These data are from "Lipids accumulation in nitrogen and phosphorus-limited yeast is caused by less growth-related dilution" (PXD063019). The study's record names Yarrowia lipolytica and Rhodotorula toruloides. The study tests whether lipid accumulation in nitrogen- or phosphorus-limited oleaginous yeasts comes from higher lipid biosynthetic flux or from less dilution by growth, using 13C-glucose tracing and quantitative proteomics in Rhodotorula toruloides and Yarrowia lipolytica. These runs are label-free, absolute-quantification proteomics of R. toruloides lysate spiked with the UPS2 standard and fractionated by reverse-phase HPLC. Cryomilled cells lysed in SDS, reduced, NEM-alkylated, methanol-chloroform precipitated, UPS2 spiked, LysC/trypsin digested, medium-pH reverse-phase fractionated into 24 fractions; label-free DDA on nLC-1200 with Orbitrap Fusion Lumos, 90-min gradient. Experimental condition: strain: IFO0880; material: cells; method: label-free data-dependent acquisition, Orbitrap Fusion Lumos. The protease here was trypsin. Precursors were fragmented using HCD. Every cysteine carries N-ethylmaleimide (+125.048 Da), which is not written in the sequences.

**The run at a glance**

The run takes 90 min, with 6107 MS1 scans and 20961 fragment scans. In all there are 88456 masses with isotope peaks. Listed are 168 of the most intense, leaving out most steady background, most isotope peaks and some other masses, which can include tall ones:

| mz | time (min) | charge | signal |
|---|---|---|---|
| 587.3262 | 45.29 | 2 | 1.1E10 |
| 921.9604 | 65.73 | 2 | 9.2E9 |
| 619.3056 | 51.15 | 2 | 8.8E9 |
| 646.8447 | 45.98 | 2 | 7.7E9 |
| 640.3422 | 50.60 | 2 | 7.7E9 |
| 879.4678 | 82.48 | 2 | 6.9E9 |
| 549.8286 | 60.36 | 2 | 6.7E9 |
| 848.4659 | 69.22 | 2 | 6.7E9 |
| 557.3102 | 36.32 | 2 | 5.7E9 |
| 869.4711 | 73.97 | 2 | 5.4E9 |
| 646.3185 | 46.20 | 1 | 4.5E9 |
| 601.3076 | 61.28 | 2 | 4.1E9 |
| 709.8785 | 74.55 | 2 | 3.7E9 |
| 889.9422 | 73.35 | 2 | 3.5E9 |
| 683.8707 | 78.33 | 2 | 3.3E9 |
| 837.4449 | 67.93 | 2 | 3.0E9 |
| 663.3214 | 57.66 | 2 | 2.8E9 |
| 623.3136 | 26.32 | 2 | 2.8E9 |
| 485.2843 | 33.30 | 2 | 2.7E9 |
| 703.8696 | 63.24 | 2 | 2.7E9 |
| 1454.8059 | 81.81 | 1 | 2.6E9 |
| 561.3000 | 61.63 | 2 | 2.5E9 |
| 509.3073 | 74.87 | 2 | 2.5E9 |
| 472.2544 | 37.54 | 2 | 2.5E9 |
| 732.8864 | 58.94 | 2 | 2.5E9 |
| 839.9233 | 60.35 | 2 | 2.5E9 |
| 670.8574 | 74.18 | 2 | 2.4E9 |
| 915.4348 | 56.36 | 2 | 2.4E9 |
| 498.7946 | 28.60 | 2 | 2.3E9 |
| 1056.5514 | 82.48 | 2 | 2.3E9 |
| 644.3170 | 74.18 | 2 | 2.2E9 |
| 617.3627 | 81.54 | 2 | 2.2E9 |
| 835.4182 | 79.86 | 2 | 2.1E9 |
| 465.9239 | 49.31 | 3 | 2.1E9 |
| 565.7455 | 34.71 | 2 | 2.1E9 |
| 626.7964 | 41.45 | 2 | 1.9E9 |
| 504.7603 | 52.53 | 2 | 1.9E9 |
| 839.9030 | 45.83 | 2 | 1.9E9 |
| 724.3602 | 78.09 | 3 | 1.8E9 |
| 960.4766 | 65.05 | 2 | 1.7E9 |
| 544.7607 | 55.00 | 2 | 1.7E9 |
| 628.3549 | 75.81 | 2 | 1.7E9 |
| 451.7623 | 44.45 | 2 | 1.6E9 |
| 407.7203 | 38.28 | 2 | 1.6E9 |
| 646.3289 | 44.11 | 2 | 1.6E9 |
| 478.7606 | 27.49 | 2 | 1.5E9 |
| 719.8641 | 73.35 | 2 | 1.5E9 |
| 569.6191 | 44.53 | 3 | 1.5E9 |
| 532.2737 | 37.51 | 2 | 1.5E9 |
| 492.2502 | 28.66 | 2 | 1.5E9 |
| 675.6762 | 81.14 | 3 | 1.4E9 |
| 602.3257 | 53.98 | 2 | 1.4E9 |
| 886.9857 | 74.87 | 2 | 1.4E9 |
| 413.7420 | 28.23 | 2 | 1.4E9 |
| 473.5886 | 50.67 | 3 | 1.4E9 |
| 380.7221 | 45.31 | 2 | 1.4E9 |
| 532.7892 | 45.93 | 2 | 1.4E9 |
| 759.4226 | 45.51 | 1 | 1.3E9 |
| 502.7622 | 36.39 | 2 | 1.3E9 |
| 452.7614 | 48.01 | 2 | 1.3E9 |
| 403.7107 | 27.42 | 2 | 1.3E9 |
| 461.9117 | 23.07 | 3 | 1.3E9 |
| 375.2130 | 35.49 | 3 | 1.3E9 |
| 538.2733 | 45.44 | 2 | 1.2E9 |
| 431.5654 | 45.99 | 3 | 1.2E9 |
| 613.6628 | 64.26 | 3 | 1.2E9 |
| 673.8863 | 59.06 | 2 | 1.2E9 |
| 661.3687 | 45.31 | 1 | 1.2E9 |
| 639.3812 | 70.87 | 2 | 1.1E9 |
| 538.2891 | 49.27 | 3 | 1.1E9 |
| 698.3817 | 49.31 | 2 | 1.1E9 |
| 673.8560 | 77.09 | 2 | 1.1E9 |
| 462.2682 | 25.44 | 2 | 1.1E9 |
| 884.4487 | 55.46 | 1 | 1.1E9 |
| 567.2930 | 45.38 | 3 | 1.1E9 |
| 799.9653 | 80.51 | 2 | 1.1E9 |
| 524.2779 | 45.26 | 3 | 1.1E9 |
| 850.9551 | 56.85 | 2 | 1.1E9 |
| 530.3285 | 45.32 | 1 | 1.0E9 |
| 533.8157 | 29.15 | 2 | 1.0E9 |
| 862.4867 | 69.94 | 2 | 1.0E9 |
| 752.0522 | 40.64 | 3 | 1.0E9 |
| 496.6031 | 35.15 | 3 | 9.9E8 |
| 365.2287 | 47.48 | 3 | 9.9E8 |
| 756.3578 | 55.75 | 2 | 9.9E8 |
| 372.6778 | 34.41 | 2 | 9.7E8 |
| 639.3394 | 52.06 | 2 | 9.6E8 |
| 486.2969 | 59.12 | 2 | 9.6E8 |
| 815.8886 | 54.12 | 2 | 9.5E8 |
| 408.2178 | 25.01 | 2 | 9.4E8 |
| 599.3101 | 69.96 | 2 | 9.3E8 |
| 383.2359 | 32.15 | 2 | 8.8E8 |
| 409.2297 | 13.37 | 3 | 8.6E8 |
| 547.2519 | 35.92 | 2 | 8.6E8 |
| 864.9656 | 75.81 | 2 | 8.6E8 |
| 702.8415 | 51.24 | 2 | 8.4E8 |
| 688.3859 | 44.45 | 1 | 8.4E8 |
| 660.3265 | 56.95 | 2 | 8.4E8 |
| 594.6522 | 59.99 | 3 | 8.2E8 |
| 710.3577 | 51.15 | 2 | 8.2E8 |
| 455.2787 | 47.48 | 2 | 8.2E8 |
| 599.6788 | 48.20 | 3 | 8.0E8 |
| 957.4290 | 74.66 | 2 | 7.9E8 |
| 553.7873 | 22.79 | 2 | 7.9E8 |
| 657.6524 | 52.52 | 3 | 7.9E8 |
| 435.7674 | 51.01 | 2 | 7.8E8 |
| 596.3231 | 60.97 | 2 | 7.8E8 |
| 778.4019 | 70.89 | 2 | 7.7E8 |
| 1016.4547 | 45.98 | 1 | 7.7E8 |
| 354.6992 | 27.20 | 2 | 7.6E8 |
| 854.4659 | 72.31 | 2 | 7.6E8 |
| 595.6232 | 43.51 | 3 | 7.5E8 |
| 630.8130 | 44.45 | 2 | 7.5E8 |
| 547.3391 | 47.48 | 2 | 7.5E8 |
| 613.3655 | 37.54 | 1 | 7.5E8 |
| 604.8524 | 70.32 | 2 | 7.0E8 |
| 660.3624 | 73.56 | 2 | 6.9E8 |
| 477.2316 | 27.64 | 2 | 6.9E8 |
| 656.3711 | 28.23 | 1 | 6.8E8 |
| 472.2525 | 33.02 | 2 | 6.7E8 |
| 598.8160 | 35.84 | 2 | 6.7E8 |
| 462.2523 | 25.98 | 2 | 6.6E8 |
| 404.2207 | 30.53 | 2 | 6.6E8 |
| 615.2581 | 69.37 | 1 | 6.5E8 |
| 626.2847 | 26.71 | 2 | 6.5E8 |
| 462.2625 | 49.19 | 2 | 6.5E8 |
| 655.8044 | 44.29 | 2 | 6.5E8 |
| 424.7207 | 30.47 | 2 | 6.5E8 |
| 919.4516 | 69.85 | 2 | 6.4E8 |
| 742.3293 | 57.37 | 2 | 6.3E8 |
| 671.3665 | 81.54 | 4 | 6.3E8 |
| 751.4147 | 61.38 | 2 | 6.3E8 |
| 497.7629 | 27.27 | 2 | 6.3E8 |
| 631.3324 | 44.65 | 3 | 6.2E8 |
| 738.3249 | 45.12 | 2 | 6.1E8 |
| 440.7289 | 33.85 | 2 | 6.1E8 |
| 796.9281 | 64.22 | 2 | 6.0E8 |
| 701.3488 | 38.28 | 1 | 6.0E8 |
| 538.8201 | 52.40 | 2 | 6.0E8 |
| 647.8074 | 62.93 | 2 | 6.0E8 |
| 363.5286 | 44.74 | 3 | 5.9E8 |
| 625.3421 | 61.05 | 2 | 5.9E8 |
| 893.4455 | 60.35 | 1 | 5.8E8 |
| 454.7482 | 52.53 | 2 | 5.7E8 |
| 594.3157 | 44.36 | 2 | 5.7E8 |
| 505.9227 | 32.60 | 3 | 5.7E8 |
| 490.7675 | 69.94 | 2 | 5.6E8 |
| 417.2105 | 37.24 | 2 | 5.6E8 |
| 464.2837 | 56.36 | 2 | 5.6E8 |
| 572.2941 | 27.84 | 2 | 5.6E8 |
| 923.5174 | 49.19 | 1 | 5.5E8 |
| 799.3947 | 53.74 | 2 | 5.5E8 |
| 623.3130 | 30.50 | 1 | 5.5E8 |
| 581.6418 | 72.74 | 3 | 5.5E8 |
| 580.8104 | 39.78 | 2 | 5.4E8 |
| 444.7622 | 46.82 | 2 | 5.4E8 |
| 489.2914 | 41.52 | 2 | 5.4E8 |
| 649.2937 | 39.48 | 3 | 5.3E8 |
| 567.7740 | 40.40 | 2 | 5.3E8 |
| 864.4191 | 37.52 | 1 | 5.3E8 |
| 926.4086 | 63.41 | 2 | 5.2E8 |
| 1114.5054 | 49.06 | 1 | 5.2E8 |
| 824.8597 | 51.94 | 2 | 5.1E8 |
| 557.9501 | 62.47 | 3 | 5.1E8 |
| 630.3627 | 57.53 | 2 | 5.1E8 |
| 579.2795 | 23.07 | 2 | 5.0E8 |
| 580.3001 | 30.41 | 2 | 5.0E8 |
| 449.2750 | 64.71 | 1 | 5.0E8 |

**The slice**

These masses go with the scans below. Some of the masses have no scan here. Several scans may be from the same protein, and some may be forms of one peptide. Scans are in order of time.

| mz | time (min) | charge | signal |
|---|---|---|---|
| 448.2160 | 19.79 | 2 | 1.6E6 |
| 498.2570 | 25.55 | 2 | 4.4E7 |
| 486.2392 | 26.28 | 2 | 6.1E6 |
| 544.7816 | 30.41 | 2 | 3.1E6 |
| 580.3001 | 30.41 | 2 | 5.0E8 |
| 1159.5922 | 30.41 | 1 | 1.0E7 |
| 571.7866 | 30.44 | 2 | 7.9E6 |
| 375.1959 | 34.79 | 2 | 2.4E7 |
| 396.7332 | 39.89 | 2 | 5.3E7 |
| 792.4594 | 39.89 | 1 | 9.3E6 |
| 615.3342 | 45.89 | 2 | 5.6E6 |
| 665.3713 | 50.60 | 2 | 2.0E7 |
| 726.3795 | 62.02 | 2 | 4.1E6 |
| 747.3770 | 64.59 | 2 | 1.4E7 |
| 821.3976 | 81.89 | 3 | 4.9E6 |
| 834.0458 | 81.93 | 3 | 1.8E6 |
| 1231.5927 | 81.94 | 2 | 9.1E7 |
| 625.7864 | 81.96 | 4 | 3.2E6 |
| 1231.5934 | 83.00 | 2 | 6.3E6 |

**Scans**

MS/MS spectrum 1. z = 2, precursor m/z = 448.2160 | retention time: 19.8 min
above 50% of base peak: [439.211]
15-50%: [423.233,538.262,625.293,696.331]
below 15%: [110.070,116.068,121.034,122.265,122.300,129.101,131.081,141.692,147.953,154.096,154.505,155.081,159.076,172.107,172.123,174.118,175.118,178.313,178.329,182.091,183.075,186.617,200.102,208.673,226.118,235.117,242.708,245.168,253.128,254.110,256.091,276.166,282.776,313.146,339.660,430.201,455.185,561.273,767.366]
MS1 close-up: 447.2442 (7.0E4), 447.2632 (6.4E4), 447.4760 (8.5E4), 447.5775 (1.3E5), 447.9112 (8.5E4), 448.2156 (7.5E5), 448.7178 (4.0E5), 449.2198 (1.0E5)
Suggested sequence: QAASDFTR
Estimated confidence: 0.99
Other possibilities: none in contention
Peaks accounted for: 131.081 [internal-AS-CO], 159.076 [internal-AS], 172.107 [a2], 175.118 [y1], 182.091 [b2-H2O], 183.075 [b2-NH3], 200.102 [b2], 253.128 [b3-H2O], 254.110 [b3-NH3], 276.166 [y2], 313.146 [y5(2+)], 339.660 [y6-H2O(2+)], 423.233 [y3], 439.211 [precursor-H2O(2+)], 455.185 [b5-H2O], 538.262 [y4], 625.293 [y5], 696.331 [y6], 767.366 [y7]

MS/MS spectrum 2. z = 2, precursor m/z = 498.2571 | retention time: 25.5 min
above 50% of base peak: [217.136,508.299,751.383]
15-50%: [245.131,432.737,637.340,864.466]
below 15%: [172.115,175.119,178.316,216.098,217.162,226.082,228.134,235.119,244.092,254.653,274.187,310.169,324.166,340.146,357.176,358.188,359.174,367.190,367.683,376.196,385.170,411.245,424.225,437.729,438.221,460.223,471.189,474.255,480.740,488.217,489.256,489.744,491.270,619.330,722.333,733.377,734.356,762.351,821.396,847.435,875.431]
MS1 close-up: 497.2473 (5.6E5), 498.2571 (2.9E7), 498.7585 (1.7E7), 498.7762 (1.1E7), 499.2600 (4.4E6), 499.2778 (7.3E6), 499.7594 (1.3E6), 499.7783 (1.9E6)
Suggested sequence: MLNEPHVR
Estimated confidence: 0.99
Other possibilities: none in contention
Peaks accounted for: 175.119 [y1], 216.098 [internal-NE-CO], 217.136 [a2], 226.082 [internal-NE-H2O], 228.134 [internal-LN], 235.119 [internal-PH], 244.092 [internal-NE], 245.131 [b2], 254.653 [y4(2+)], 274.187 [y2], 310.169 [y5-H2O(2+)], 357.176 [internal-LNE], 359.174 [b3], 367.190 [y6-H2O(2+)], 367.683 [y6-NH3(2+)], 376.196 [y6(2+)], 411.245 [y3], 424.225 [y7-NH3(2+)], 432.737 [y7(2+)], 460.223 [a4], 471.189 [b4-NH3], 488.217 [b4], 489.256 [precursor-H2O(2+)], 489.744 [precursor-NH3(2+)], 491.270 [y4-NH3], 508.299 [y4], 619.330 [y5-H2O], 637.340 [y5], 722.333 [b6], 733.377 [y6-H2O], 734.356 [y6-NH3], 751.383 [y6], 821.396 [b7], 847.435 [y7-NH3], 864.466 [y7]

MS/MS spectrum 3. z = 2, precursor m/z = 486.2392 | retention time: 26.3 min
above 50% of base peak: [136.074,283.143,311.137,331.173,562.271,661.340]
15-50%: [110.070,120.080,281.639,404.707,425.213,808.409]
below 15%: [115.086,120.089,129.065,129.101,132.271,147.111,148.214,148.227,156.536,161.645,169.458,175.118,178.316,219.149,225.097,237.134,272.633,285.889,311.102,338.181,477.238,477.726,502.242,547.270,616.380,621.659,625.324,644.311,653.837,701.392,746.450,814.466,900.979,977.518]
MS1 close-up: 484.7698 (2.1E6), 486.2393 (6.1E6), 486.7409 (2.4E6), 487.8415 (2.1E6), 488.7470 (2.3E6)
Suggested sequence: YFVHSYR
Estimated confidence: 0.99
Other possibilities: none in contention
Peaks accounted for: 110.070 [Imm-H], 120.080 [Imm-F], 136.074 [Imm-Y], 175.118 [y1], 225.097 [internal-HS], 237.134 [internal-VH], 272.633 [y4-H2O(2+)], 281.639 [y4(2+)], 283.143 [a2], 311.137 [b2], 331.173 [y5(2+)], 338.181 [y2], 404.707 [y6(2+)], 425.213 [y3], 477.238 [precursor-H2O(2+)], 477.726 [precursor-NH3(2+)], 547.270 [b4], 562.271 [y4], 644.311 [y5-NH3], 661.340 [y5], 808.409 [y6]

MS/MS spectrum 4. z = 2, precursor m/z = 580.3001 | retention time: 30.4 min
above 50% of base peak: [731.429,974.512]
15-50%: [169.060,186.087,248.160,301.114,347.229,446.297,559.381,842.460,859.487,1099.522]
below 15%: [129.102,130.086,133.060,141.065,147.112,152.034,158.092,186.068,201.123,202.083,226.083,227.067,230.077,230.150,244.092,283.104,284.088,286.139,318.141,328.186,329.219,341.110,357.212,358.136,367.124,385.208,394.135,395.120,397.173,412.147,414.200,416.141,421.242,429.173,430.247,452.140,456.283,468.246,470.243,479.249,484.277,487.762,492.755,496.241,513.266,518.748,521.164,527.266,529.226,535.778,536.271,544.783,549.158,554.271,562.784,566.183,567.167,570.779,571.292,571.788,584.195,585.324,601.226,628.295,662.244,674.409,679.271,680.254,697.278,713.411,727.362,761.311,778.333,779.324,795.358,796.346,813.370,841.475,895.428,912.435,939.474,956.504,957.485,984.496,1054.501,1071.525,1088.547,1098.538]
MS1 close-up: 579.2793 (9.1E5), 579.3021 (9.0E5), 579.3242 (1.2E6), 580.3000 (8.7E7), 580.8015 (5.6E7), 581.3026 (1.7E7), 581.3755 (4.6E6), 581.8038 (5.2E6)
Suggested sequence: ANDQGDLVVTK
Estimated confidence: 0.99
Other possibilities: none in contention
Peaks accounted for: 129.102 [y1-H2O], 130.086 [y1-NH3], 147.112 [y1], 158.092 [a2], 169.060 [b2-NH3], 186.087 [b2], 201.123 [internal-VT], 202.083 [internal-ND-CO], 230.077 [internal-ND], 230.150 [y2-H2O], 244.092 [internal-DQ], 248.160 [y2], 283.104 [b3-H2O], 284.088 [b3-NH3], 286.139 [internal-GDL], 301.114 [b3], 328.186 [internal-DLV], 329.219 [y3-H2O], 347.229 [y3], 357.212 [y7-H2O(2+)], 358.136 [internal-NDQ], 385.208 [internal-GDLV], 412.147 [b4-NH3], 414.200 [internal-QGDL], 416.141 [internal-DQGD], 421.242 [y8-H2O(2+)], 429.173 [b4], 430.247 [y8(2+)], 446.297 [y4], 479.249 [y9-NH3(2+)], 487.762 [y9(2+)], 535.778 [y10-H2O(2+)], 536.271 [y10-NH3(2+)], 544.783 [y10(2+)], 559.381 [y5], 571.292 [precursor-H2O(2+)], 571.788 [precursor-NH3(2+)], 584.195 [b6-NH3], 601.226 [b6], 674.409 [y6], 697.278 [b7-NH3], 731.429 [y7], 795.358 [b8-H2O], 796.346 [b8-NH3], 813.370 [b8], 841.475 [y8-H2O], 842.460 [y8-NH3], 859.487 [y8], 912.435 [b9], 956.504 [y9-H2O], 957.485 [y9-NH3], 974.512 [y9], 1071.525 [y10-NH3], 1088.547 [y10]

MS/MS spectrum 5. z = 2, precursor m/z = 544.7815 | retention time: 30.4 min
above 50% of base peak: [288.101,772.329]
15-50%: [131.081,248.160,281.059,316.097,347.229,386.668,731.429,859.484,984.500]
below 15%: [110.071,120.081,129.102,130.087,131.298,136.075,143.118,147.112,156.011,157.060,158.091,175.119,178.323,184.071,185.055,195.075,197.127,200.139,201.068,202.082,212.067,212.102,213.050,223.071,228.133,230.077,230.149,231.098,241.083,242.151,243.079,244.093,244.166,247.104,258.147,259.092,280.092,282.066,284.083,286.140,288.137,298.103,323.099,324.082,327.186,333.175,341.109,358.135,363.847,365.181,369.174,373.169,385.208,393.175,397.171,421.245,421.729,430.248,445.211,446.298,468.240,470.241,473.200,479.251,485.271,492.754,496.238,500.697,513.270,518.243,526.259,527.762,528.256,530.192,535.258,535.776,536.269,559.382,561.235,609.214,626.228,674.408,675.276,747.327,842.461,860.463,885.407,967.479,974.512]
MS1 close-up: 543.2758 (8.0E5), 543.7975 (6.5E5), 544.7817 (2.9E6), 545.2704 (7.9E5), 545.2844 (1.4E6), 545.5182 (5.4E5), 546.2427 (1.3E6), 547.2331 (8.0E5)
Relative to scan 4, this peptide measures about 71.04 Da lighter. The two peak together, so the shorter may have broken off the longer in the ion source. Shared peaks include that scan's y3, y4, y5, y6, y7, y8, y8(2+) and y9. Moved by the same mass: that scan's b3 to 230.077 (b2 here), b4 to 358.135 (b3 here).
Suggested sequence: NDQGDLVVTK
Estimated confidence: 0.99
Other possibilities: none in contention
Peaks accounted for: 129.102 [y1-H2O], 130.087 [y1-NH3], 147.112 [y1], 202.082 [a2], 212.067 [b2-H2O], 213.050 [b2-NH3], 230.077 [b2], 230.149 [y2-H2O], 248.160 [y2], 286.140 [internal-GDL], 341.109 [b3-NH3], 347.229 [y3], 358.135 [b3], 385.208 [internal-GDLV], 421.245 [y8-H2O(2+)], 421.729 [y8-NH3(2+)], 430.248 [y8(2+)], 446.298 [y4], 479.251 [y9-NH3(2+)], 535.776 [precursor-H2O(2+)], 536.269 [precursor-NH3(2+)], 559.382 [y5], 674.408 [y6], 731.429 [y7], 842.461 [y8-NH3], 859.484 [y8], 974.512 [y9]

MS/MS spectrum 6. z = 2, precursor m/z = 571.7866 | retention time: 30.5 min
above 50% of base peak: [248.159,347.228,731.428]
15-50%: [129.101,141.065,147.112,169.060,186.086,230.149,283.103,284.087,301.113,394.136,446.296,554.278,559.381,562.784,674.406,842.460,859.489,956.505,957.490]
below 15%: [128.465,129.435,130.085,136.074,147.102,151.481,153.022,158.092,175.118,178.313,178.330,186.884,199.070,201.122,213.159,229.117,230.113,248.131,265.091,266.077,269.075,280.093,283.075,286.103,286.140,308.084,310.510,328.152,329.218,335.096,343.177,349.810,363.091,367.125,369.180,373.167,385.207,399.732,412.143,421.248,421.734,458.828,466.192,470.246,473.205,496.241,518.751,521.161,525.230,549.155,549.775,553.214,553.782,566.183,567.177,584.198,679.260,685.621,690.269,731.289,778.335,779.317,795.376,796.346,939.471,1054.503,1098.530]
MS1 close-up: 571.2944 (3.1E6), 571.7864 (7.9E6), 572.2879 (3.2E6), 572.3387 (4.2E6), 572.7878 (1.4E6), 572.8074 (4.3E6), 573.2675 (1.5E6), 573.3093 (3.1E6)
Against scan 4, the neutral mass is about 17.03 Da lighter. Recurring here: scan 4's b3, y1, y2, y3, y4, y5, y6 and y7. Moved by the same mass, divided by the ion's charge: scan 4's b4 to 412.143, b6 to 584.198, b8 to 796.346, y8 to 842.460, y8(2+) to 421.734.
Suggested sequence: ANDQ[-17.0265]GDLVVTK
Estimated confidence: 0.65
Other possibilities: none in contention
Peaks accounted for: 129.101 [y1-H2O], 130.085 [y1-NH3], 147.112 [y1], 158.092 [a2], 169.060 [b2-NH3], 186.086 [b2], 201.122 [internal-VT], 213.159 [internal-LV], 229.117 [internal-DL], 230.149 [y2-H2O], 248.159 [y2], 283.103 [b3-H2O], 284.087 [b3-NH3], 286.140 [internal-GDL], 301.113 [b3], 329.218 [y3-H2O], 347.228 [y3], 385.207 [internal-GDLV], 394.136 [b4-H2O], 412.143 [b4], 421.734 [y8(2+)], 446.296 [y4], 470.246 [y9-H2O(2+)], 559.381 [y5], 562.784 [precursor-H2O(2+)], 566.183 [b6-H2O], 584.198 [b6], 674.406 [y6], 679.260 [b7-H2O], 731.428 [y7], 778.335 [b8-H2O], 779.317 [b8-NH3], 796.346 [b8], 842.460 [y8], 939.471 [y9-H2O], 957.490 [y9], 1054.503 [y10-NH3]

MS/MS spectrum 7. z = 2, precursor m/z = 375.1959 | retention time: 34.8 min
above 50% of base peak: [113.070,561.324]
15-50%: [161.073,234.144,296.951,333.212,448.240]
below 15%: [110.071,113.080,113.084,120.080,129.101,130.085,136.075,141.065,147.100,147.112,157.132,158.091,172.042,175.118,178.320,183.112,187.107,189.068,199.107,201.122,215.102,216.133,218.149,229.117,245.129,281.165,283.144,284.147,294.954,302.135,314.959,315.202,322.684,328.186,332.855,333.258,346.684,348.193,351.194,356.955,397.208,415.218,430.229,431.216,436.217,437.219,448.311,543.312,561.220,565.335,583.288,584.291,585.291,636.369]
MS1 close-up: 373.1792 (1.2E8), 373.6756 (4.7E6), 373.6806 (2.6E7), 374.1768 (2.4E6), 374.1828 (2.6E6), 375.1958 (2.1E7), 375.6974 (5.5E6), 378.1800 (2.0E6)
Suggested sequence: GMLDVSK
Estimated confidence: 0.60
Other possibilities: GMIDVSK - 0.35
Peaks accounted for (top candidate): 129.101 [y1-H2O], 130.085 [y1-NH3], 147.112 [y1], 161.073 [a2], 187.107 [internal-VS], 189.068 [b2], 201.122 [internal-LD-CO], 215.102 [internal-DV], 216.133 [y2-H2O], 229.117 [internal-LD], 234.144 [y2], 245.129 [internal-ML], 281.165 [y5(2+)], 302.135 [internal-DVS], 315.202 [y3-H2O], 328.186 [internal-LDV], 333.212 [y3], 346.684 [y6(2+)], 415.218 [internal-LDVS], 430.229 [y4-H2O], 431.216 [y4-NH3], 448.240 [y4], 543.312 [y5-H2O], 561.324 [y5]

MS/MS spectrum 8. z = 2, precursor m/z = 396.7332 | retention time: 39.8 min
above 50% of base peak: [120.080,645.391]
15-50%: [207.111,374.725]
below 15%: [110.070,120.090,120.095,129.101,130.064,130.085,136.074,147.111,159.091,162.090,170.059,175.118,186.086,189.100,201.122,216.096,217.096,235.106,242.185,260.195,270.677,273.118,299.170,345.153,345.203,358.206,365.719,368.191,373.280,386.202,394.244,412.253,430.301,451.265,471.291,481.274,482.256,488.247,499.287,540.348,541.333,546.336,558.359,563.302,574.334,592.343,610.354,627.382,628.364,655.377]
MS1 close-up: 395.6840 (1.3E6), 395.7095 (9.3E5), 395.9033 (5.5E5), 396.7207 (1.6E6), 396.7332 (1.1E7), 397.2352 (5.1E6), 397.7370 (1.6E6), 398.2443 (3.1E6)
Suggested sequence: FSQGLLK
Estimated confidence: 0.99
Other possibilities: none in contention
Peaks accounted for: 120.080 [Imm-F], 129.101 [y1-H2O], 130.085 [y1-NH3], 147.111 [y1], 186.086 [internal-QG], 207.111 [a2], 216.096 [internal-SQ], 217.096 [b2-H2O], 235.106 [b2], 242.185 [y2-H2O], 260.195 [y2], 273.118 [internal-SQG], 299.170 [internal-QGL], 345.153 [b3-H2O], 373.280 [y3], 386.202 [internal-SQGL], 412.253 [internal-QGLL], 430.301 [y4], 541.333 [y5-NH3], 558.359 [y5], 627.382 [y6-H2O], 628.364 [y6-NH3], 645.391 [y6]

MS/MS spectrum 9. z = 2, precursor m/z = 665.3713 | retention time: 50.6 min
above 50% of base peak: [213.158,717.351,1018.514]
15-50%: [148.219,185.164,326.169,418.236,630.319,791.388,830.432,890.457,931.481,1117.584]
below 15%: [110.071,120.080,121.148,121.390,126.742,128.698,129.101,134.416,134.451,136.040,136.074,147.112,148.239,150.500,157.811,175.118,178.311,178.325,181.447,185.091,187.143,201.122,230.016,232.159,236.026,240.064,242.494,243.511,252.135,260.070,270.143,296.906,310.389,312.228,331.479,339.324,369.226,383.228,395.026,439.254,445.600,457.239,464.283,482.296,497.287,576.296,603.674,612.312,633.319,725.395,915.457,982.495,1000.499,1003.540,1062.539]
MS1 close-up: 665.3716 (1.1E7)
Suggested sequence: VLVSTLSPDAATR
Estimated confidence: 0.99
Other possibilities: none in contention
Peaks accounted for: 175.118 [y1], 185.091 [internal-SP], 185.164 [a2], 201.122 [internal-LS], 213.158 [b2], 312.228 [b3], 418.236 [y4], 457.239 [y9-H2O(2+)], 482.296 [b5-H2O], 612.312 [y6-H2O], 630.319 [y6], 717.351 [y7], 830.432 [y8], 931.481 [y9], 1000.499 [y10-H2O], 1018.514 [y10], 1117.584 [y11]

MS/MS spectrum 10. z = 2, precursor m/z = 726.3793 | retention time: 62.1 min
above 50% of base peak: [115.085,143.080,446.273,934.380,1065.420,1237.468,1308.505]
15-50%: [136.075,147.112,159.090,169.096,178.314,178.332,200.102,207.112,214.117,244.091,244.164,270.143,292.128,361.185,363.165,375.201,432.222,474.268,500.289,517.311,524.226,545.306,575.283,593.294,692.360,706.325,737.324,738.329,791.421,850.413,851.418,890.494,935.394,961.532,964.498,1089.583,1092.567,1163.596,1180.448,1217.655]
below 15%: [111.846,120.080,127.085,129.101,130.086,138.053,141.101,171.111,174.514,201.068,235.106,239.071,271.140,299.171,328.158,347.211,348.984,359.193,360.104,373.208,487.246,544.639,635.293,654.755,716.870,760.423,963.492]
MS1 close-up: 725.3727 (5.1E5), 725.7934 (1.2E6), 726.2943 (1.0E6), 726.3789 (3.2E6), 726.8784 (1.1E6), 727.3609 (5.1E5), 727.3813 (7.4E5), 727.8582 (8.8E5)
Suggested sequence: AYGAQAVVVSFDPK
Estimated confidence: 0.99
Other possibilities: none in contention
Peaks accounted for: 120.080 [Imm-F], 129.101 [y1-H2O], 130.086 [y1-NH3], 136.075 [Imm-Y], 147.112 [y1], 207.112 [a2], 235.106 [b2], 244.164 [y2], 271.140 [internal-AQA], 292.128 [b3], 299.171 [internal-QAV], 328.158 [internal-GAQA], 359.193 [y3], 363.165 [b4], 545.306 [y10(2+)], 575.283 [y5-H2O], 593.294 [y5], 692.360 [y6], 791.421 [y7], 890.494 [y8], 961.532 [y9], 1089.583 [y10], 1217.655 [y12]

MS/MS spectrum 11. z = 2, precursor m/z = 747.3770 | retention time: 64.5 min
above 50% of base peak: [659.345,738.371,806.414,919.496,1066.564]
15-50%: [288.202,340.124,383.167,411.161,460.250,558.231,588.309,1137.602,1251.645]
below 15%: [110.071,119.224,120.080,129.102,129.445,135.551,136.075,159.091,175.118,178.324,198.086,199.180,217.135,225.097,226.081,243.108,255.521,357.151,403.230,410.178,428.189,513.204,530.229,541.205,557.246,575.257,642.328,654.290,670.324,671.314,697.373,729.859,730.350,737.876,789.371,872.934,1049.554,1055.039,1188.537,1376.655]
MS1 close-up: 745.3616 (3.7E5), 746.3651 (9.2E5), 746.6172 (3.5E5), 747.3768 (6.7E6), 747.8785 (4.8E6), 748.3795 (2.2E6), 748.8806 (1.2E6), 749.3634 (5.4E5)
Suggested sequence: QNNAFLFAQGDIR
Estimated confidence: 0.99
Other possibilities: none in contention
Peaks accounted for: 120.080 [Imm-F], 175.118 [y1], 225.097 [b2-H2O], 226.081 [b2-NH3], 243.108 [b2], 288.202 [y2], 340.124 [b3-NH3], 357.151 [b3], 403.230 [y3], 410.178 [b4-H2O], 411.161 [b4-NH3], 428.189 [b4], 460.250 [y4], 557.246 [b5-H2O], 558.231 [b5-NH3], 575.257 [b5], 588.309 [y5], 659.345 [y6], 670.324 [b6-H2O], 671.314 [b6-NH3], 738.371 [precursor-H2O(2+)], 806.414 [y7], 919.496 [y8], 1066.564 [y9], 1137.602 [y10], 1188.537 [b11-H2O], 1251.645 [y11]

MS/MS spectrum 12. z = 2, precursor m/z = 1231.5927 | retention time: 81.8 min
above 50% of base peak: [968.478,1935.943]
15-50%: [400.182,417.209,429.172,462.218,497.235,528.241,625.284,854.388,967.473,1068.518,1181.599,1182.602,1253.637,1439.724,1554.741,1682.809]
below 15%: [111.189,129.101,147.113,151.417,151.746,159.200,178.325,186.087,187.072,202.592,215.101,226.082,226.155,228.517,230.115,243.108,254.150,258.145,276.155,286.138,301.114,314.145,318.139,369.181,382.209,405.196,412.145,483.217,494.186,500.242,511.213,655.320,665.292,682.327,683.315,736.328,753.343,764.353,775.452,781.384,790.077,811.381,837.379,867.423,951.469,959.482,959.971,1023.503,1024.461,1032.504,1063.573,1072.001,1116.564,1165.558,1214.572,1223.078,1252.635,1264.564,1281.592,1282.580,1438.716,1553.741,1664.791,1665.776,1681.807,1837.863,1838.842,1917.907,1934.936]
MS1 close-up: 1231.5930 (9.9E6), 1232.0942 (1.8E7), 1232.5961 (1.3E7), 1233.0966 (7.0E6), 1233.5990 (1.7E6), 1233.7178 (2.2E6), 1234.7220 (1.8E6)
Suggested sequence: VDANQPGVQDWALTLTQYGEEK
Estimated confidence: 0.99
Other possibilities: none in contention
Peaks accounted for: 129.101 [y1-H2O], 147.113 [y1], 186.087 [internal-AN], 187.072 [internal-DA], 215.101 [b2], 243.108 [internal-NQ], 254.150 [internal-PGV], 258.145 [a3], 276.155 [y2], 286.138 [b3], 301.114 [internal-DAN], 314.145 [internal-ANQ], 382.209 [internal-QPGV], 400.182 [b4], 405.196 [y3], 429.172 [internal-DANQ], 462.218 [y4], 497.235 [internal-PGVQD], 500.242 [a5], 511.213 [b5-NH3], 528.241 [b5], 625.284 [b6], 665.292 [b7-NH3], 683.315 [internal-PGVQDW], 753.343 [y6], 764.353 [b8-NH3], 781.384 [b8], 854.388 [y7], 967.473 [y8], 1023.503 [y18-NH3(2+)], 1024.461 [b10], 1068.518 [y9], 1181.599 [y10], 1182.602 [y10+i], 1223.078 [precursor-NH3(2+)], 1252.635 [y11], 1253.637 [y11+i], 1264.564 [b12-NH3], 1281.592 [b12], 1438.716 [y12], 1439.724 [y12+i], 1553.741 [y13], 1664.791 [y14-NH3], 1681.807 [y14], 1837.863 [y16], 1917.907 [y17-NH3], 1934.936 [y17]

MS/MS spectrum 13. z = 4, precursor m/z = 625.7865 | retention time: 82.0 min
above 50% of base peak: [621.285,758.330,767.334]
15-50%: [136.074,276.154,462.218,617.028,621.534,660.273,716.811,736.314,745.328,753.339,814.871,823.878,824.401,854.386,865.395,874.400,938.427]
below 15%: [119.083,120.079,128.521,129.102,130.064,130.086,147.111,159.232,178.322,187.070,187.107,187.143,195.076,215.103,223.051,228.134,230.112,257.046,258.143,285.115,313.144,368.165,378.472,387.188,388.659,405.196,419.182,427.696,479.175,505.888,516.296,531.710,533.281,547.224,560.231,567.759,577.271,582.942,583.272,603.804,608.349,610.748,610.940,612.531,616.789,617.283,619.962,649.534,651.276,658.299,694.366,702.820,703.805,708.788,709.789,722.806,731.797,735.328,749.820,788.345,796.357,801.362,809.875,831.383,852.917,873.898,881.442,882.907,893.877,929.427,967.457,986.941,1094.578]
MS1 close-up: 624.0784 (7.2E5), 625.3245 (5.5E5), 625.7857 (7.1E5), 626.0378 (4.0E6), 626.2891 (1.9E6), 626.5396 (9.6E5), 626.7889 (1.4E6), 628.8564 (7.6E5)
Against scan 12, the neutral mass is about 37.95 Da heavier. Shared peaks include that scan's b2, y1, y2, y3, y4, y6 and y7.
Suggested sequence: VDANQPGVQDWALTLTQYGEEK, carrying a calcium ion in place of two protons (+37.947 Da) at an undetermined site
Estimated confidence: 0.90
Other possibilities: none in contention
Peaks accounted for: 129.102 [y1-H2O], 130.086 [y1-NH3], 136.074 [Imm-Y], 147.111 [y1], 187.107 [a2], 215.103 [b2], 258.143 [a3], 276.154 [y2], 313.144 [y5(2+)], 368.165 [y6-H2O(2+)], 387.188 [y3-H2O], 405.196 [y3], 419.182 [y7-NH3(2+)], 427.696 [y7(2+)], 462.218 [y4], 479.175 [internal-YGEE], 621.285 [precursor-H2O(4+)], 621.534 [precursor-NH3(4+)], 735.328 [y6-H2O], 736.314 [y6-NH3], 753.339 [y6], 854.386 [y7], 938.427 [y16(2+)], 986.941 [y17(2+)]

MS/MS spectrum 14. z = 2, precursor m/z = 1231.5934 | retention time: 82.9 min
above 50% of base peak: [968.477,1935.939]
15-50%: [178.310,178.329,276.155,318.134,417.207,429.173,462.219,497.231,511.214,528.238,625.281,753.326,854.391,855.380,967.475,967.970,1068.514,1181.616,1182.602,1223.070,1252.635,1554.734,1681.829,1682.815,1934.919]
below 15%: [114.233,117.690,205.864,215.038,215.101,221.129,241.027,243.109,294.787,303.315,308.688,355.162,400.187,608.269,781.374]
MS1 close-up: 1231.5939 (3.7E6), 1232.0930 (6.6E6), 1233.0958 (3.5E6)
Same precursor as scan 12. Shared peaks include scan 12's y4, y7, y8, y9, y10, y11, y14 and y17.
Suggested sequence: VDANQPGVQDWALTLTQYGEEK
Estimated confidence: 0.99
Other possibilities: none in contention
Peaks accounted for: 215.101 [b2], 243.109 [internal-NQ], 276.155 [y2], 400.187 [b4], 429.173 [internal-DANQ], 462.219 [y4], 497.231 [internal-PGVQD], 511.214 [b5-NH3], 528.238 [b5], 608.269 [b6-NH3], 625.281 [y5], 781.374 [b8], 854.391 [y7], 967.475 [y8], 967.970 [y17(2+)], 1068.514 [y9], 1181.616 [y10], 1223.070 [precursor-NH3(2+)], 1252.635 [y11], 1681.829 [y14], 1934.919 [y17]

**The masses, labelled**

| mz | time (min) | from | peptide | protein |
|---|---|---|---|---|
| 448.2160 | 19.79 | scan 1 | QAASDFTR | BY PROTMAP: gi|342319758|gb|EGU11705.1| putative Importin-alpha export receptor [Rhodotorula glutinis ATCC 204091] (A0A0K3CKF9) |
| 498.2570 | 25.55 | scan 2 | MLNEPHVR | BY PROTMAP: gi|342319758|gb|EGU11705.1| putative Importin-alpha export receptor [Rhodotorula glutinis ATCC 204091] (A0A0K3CKF9) |
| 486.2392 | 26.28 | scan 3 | YFVHSYR | Imidazole glycerol phosphate synthase hisHF (A0A0K3C7J2) |
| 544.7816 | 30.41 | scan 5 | NDQGDLVVTK | Imidazole glycerol phosphate synthase hisHF (A0A0K3C7J2) |
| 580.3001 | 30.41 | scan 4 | ANDQGDLVVTK | Imidazole glycerol phosphate synthase hisHF (A0A0K3C7J2) |
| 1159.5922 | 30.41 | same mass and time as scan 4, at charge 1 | ANDQGDLVVTK | Imidazole glycerol phosphate synthase hisHF (A0A0K3C7J2) |
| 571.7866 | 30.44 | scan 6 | ANDQ[-17.0265]GDLVVTK (uncertain) | Imidazole glycerol phosphate synthase hisHF (A0A0K3C7J2), if the peptide is right |
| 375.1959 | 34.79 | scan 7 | GMLDVSK (I or L uncertain) | Imidazole glycerol phosphate synthase hisHF (A0A0K3C7J2) |
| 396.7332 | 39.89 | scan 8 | FSQGLLK | BY PROTMAP: gi|342319758|gb|EGU11705.1| putative Importin-alpha export receptor [Rhodotorula glutinis ATCC 204091] (A0A0K3CKF9) |
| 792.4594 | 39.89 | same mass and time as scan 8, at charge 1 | FSQGLLK | BY PROTMAP: gi|342319758|gb|EGU11705.1| putative Importin-alpha export receptor [Rhodotorula glutinis ATCC 204091] (A0A0K3CKF9) |
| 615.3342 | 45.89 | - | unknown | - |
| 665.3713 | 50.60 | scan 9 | VLVSTLSPDAATR | BY PROTMAP: gi|342319758|gb|EGU11705.1| putative Importin-alpha export receptor [Rhodotorula glutinis ATCC 204091] (A0A0K3CKF9) |
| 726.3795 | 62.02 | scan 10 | AYGAQAVVVSFDPK | Imidazole glycerol phosphate synthase hisHF (A0A0K3C7J2) |
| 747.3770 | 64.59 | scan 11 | QNNAFLFAQGDIR | BY PROTMAP: gi|342319758|gb|EGU11705.1| putative Importin-alpha export receptor [Rhodotorula glutinis ATCC 204091] (A0A0K3CKF9) |
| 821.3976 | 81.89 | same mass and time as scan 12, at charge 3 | VDANQPGVQDWALTLTQYGEEK | Imidazole glycerol phosphate synthase hisHF (A0A0K3C7J2) |
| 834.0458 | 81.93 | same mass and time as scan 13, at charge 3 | VDANQPGVQDWALTLTQYGEEK plus a calcium ion in place of two protons (+37.947 Da), site not determined | Imidazole glycerol phosphate synthase hisHF (A0A0K3C7J2) |
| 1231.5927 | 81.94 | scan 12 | VDANQPGVQDWALTLTQYGEEK | Imidazole glycerol phosphate synthase hisHF (A0A0K3C7J2) |
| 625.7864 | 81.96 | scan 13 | VDANQPGVQDWALTLTQYGEEK plus a calcium ion in place of two protons (+37.947 Da), site not determined | Imidazole glycerol phosphate synthase hisHF (A0A0K3C7J2) |
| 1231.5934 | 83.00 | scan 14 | VDANQPGVQDWALTLTQYGEEK | Imidazole glycerol phosphate synthase hisHF (A0A0K3C7J2) |

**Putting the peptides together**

- Scans 1, 2, 8, 9 and 11: 5 peptides of BY PROTMAP: gi|342319758|gb|EGU11705.1| putative Importin-alpha export receptor [Rhodotorula glutinis ATCC 204091] (FGENESH: predicted gene_6.484, A0A0K3CKF9). These scans cover residues 47-59, 425-432, 575-587, 831-837 and 905-912 of its 1023 residues.
- Scans 3, 4, 5, 7, 10, 12, 13 and 14: 6 peptides of Imidazole glycerol phosphate synthase hisHF (FGENESH: predicted gene_1.639, A0A0K3C7J2). These scans cover residues 147-175, 216-222, 252-262 and 446-459 of its 620 residues. Scan 6 may belong here too.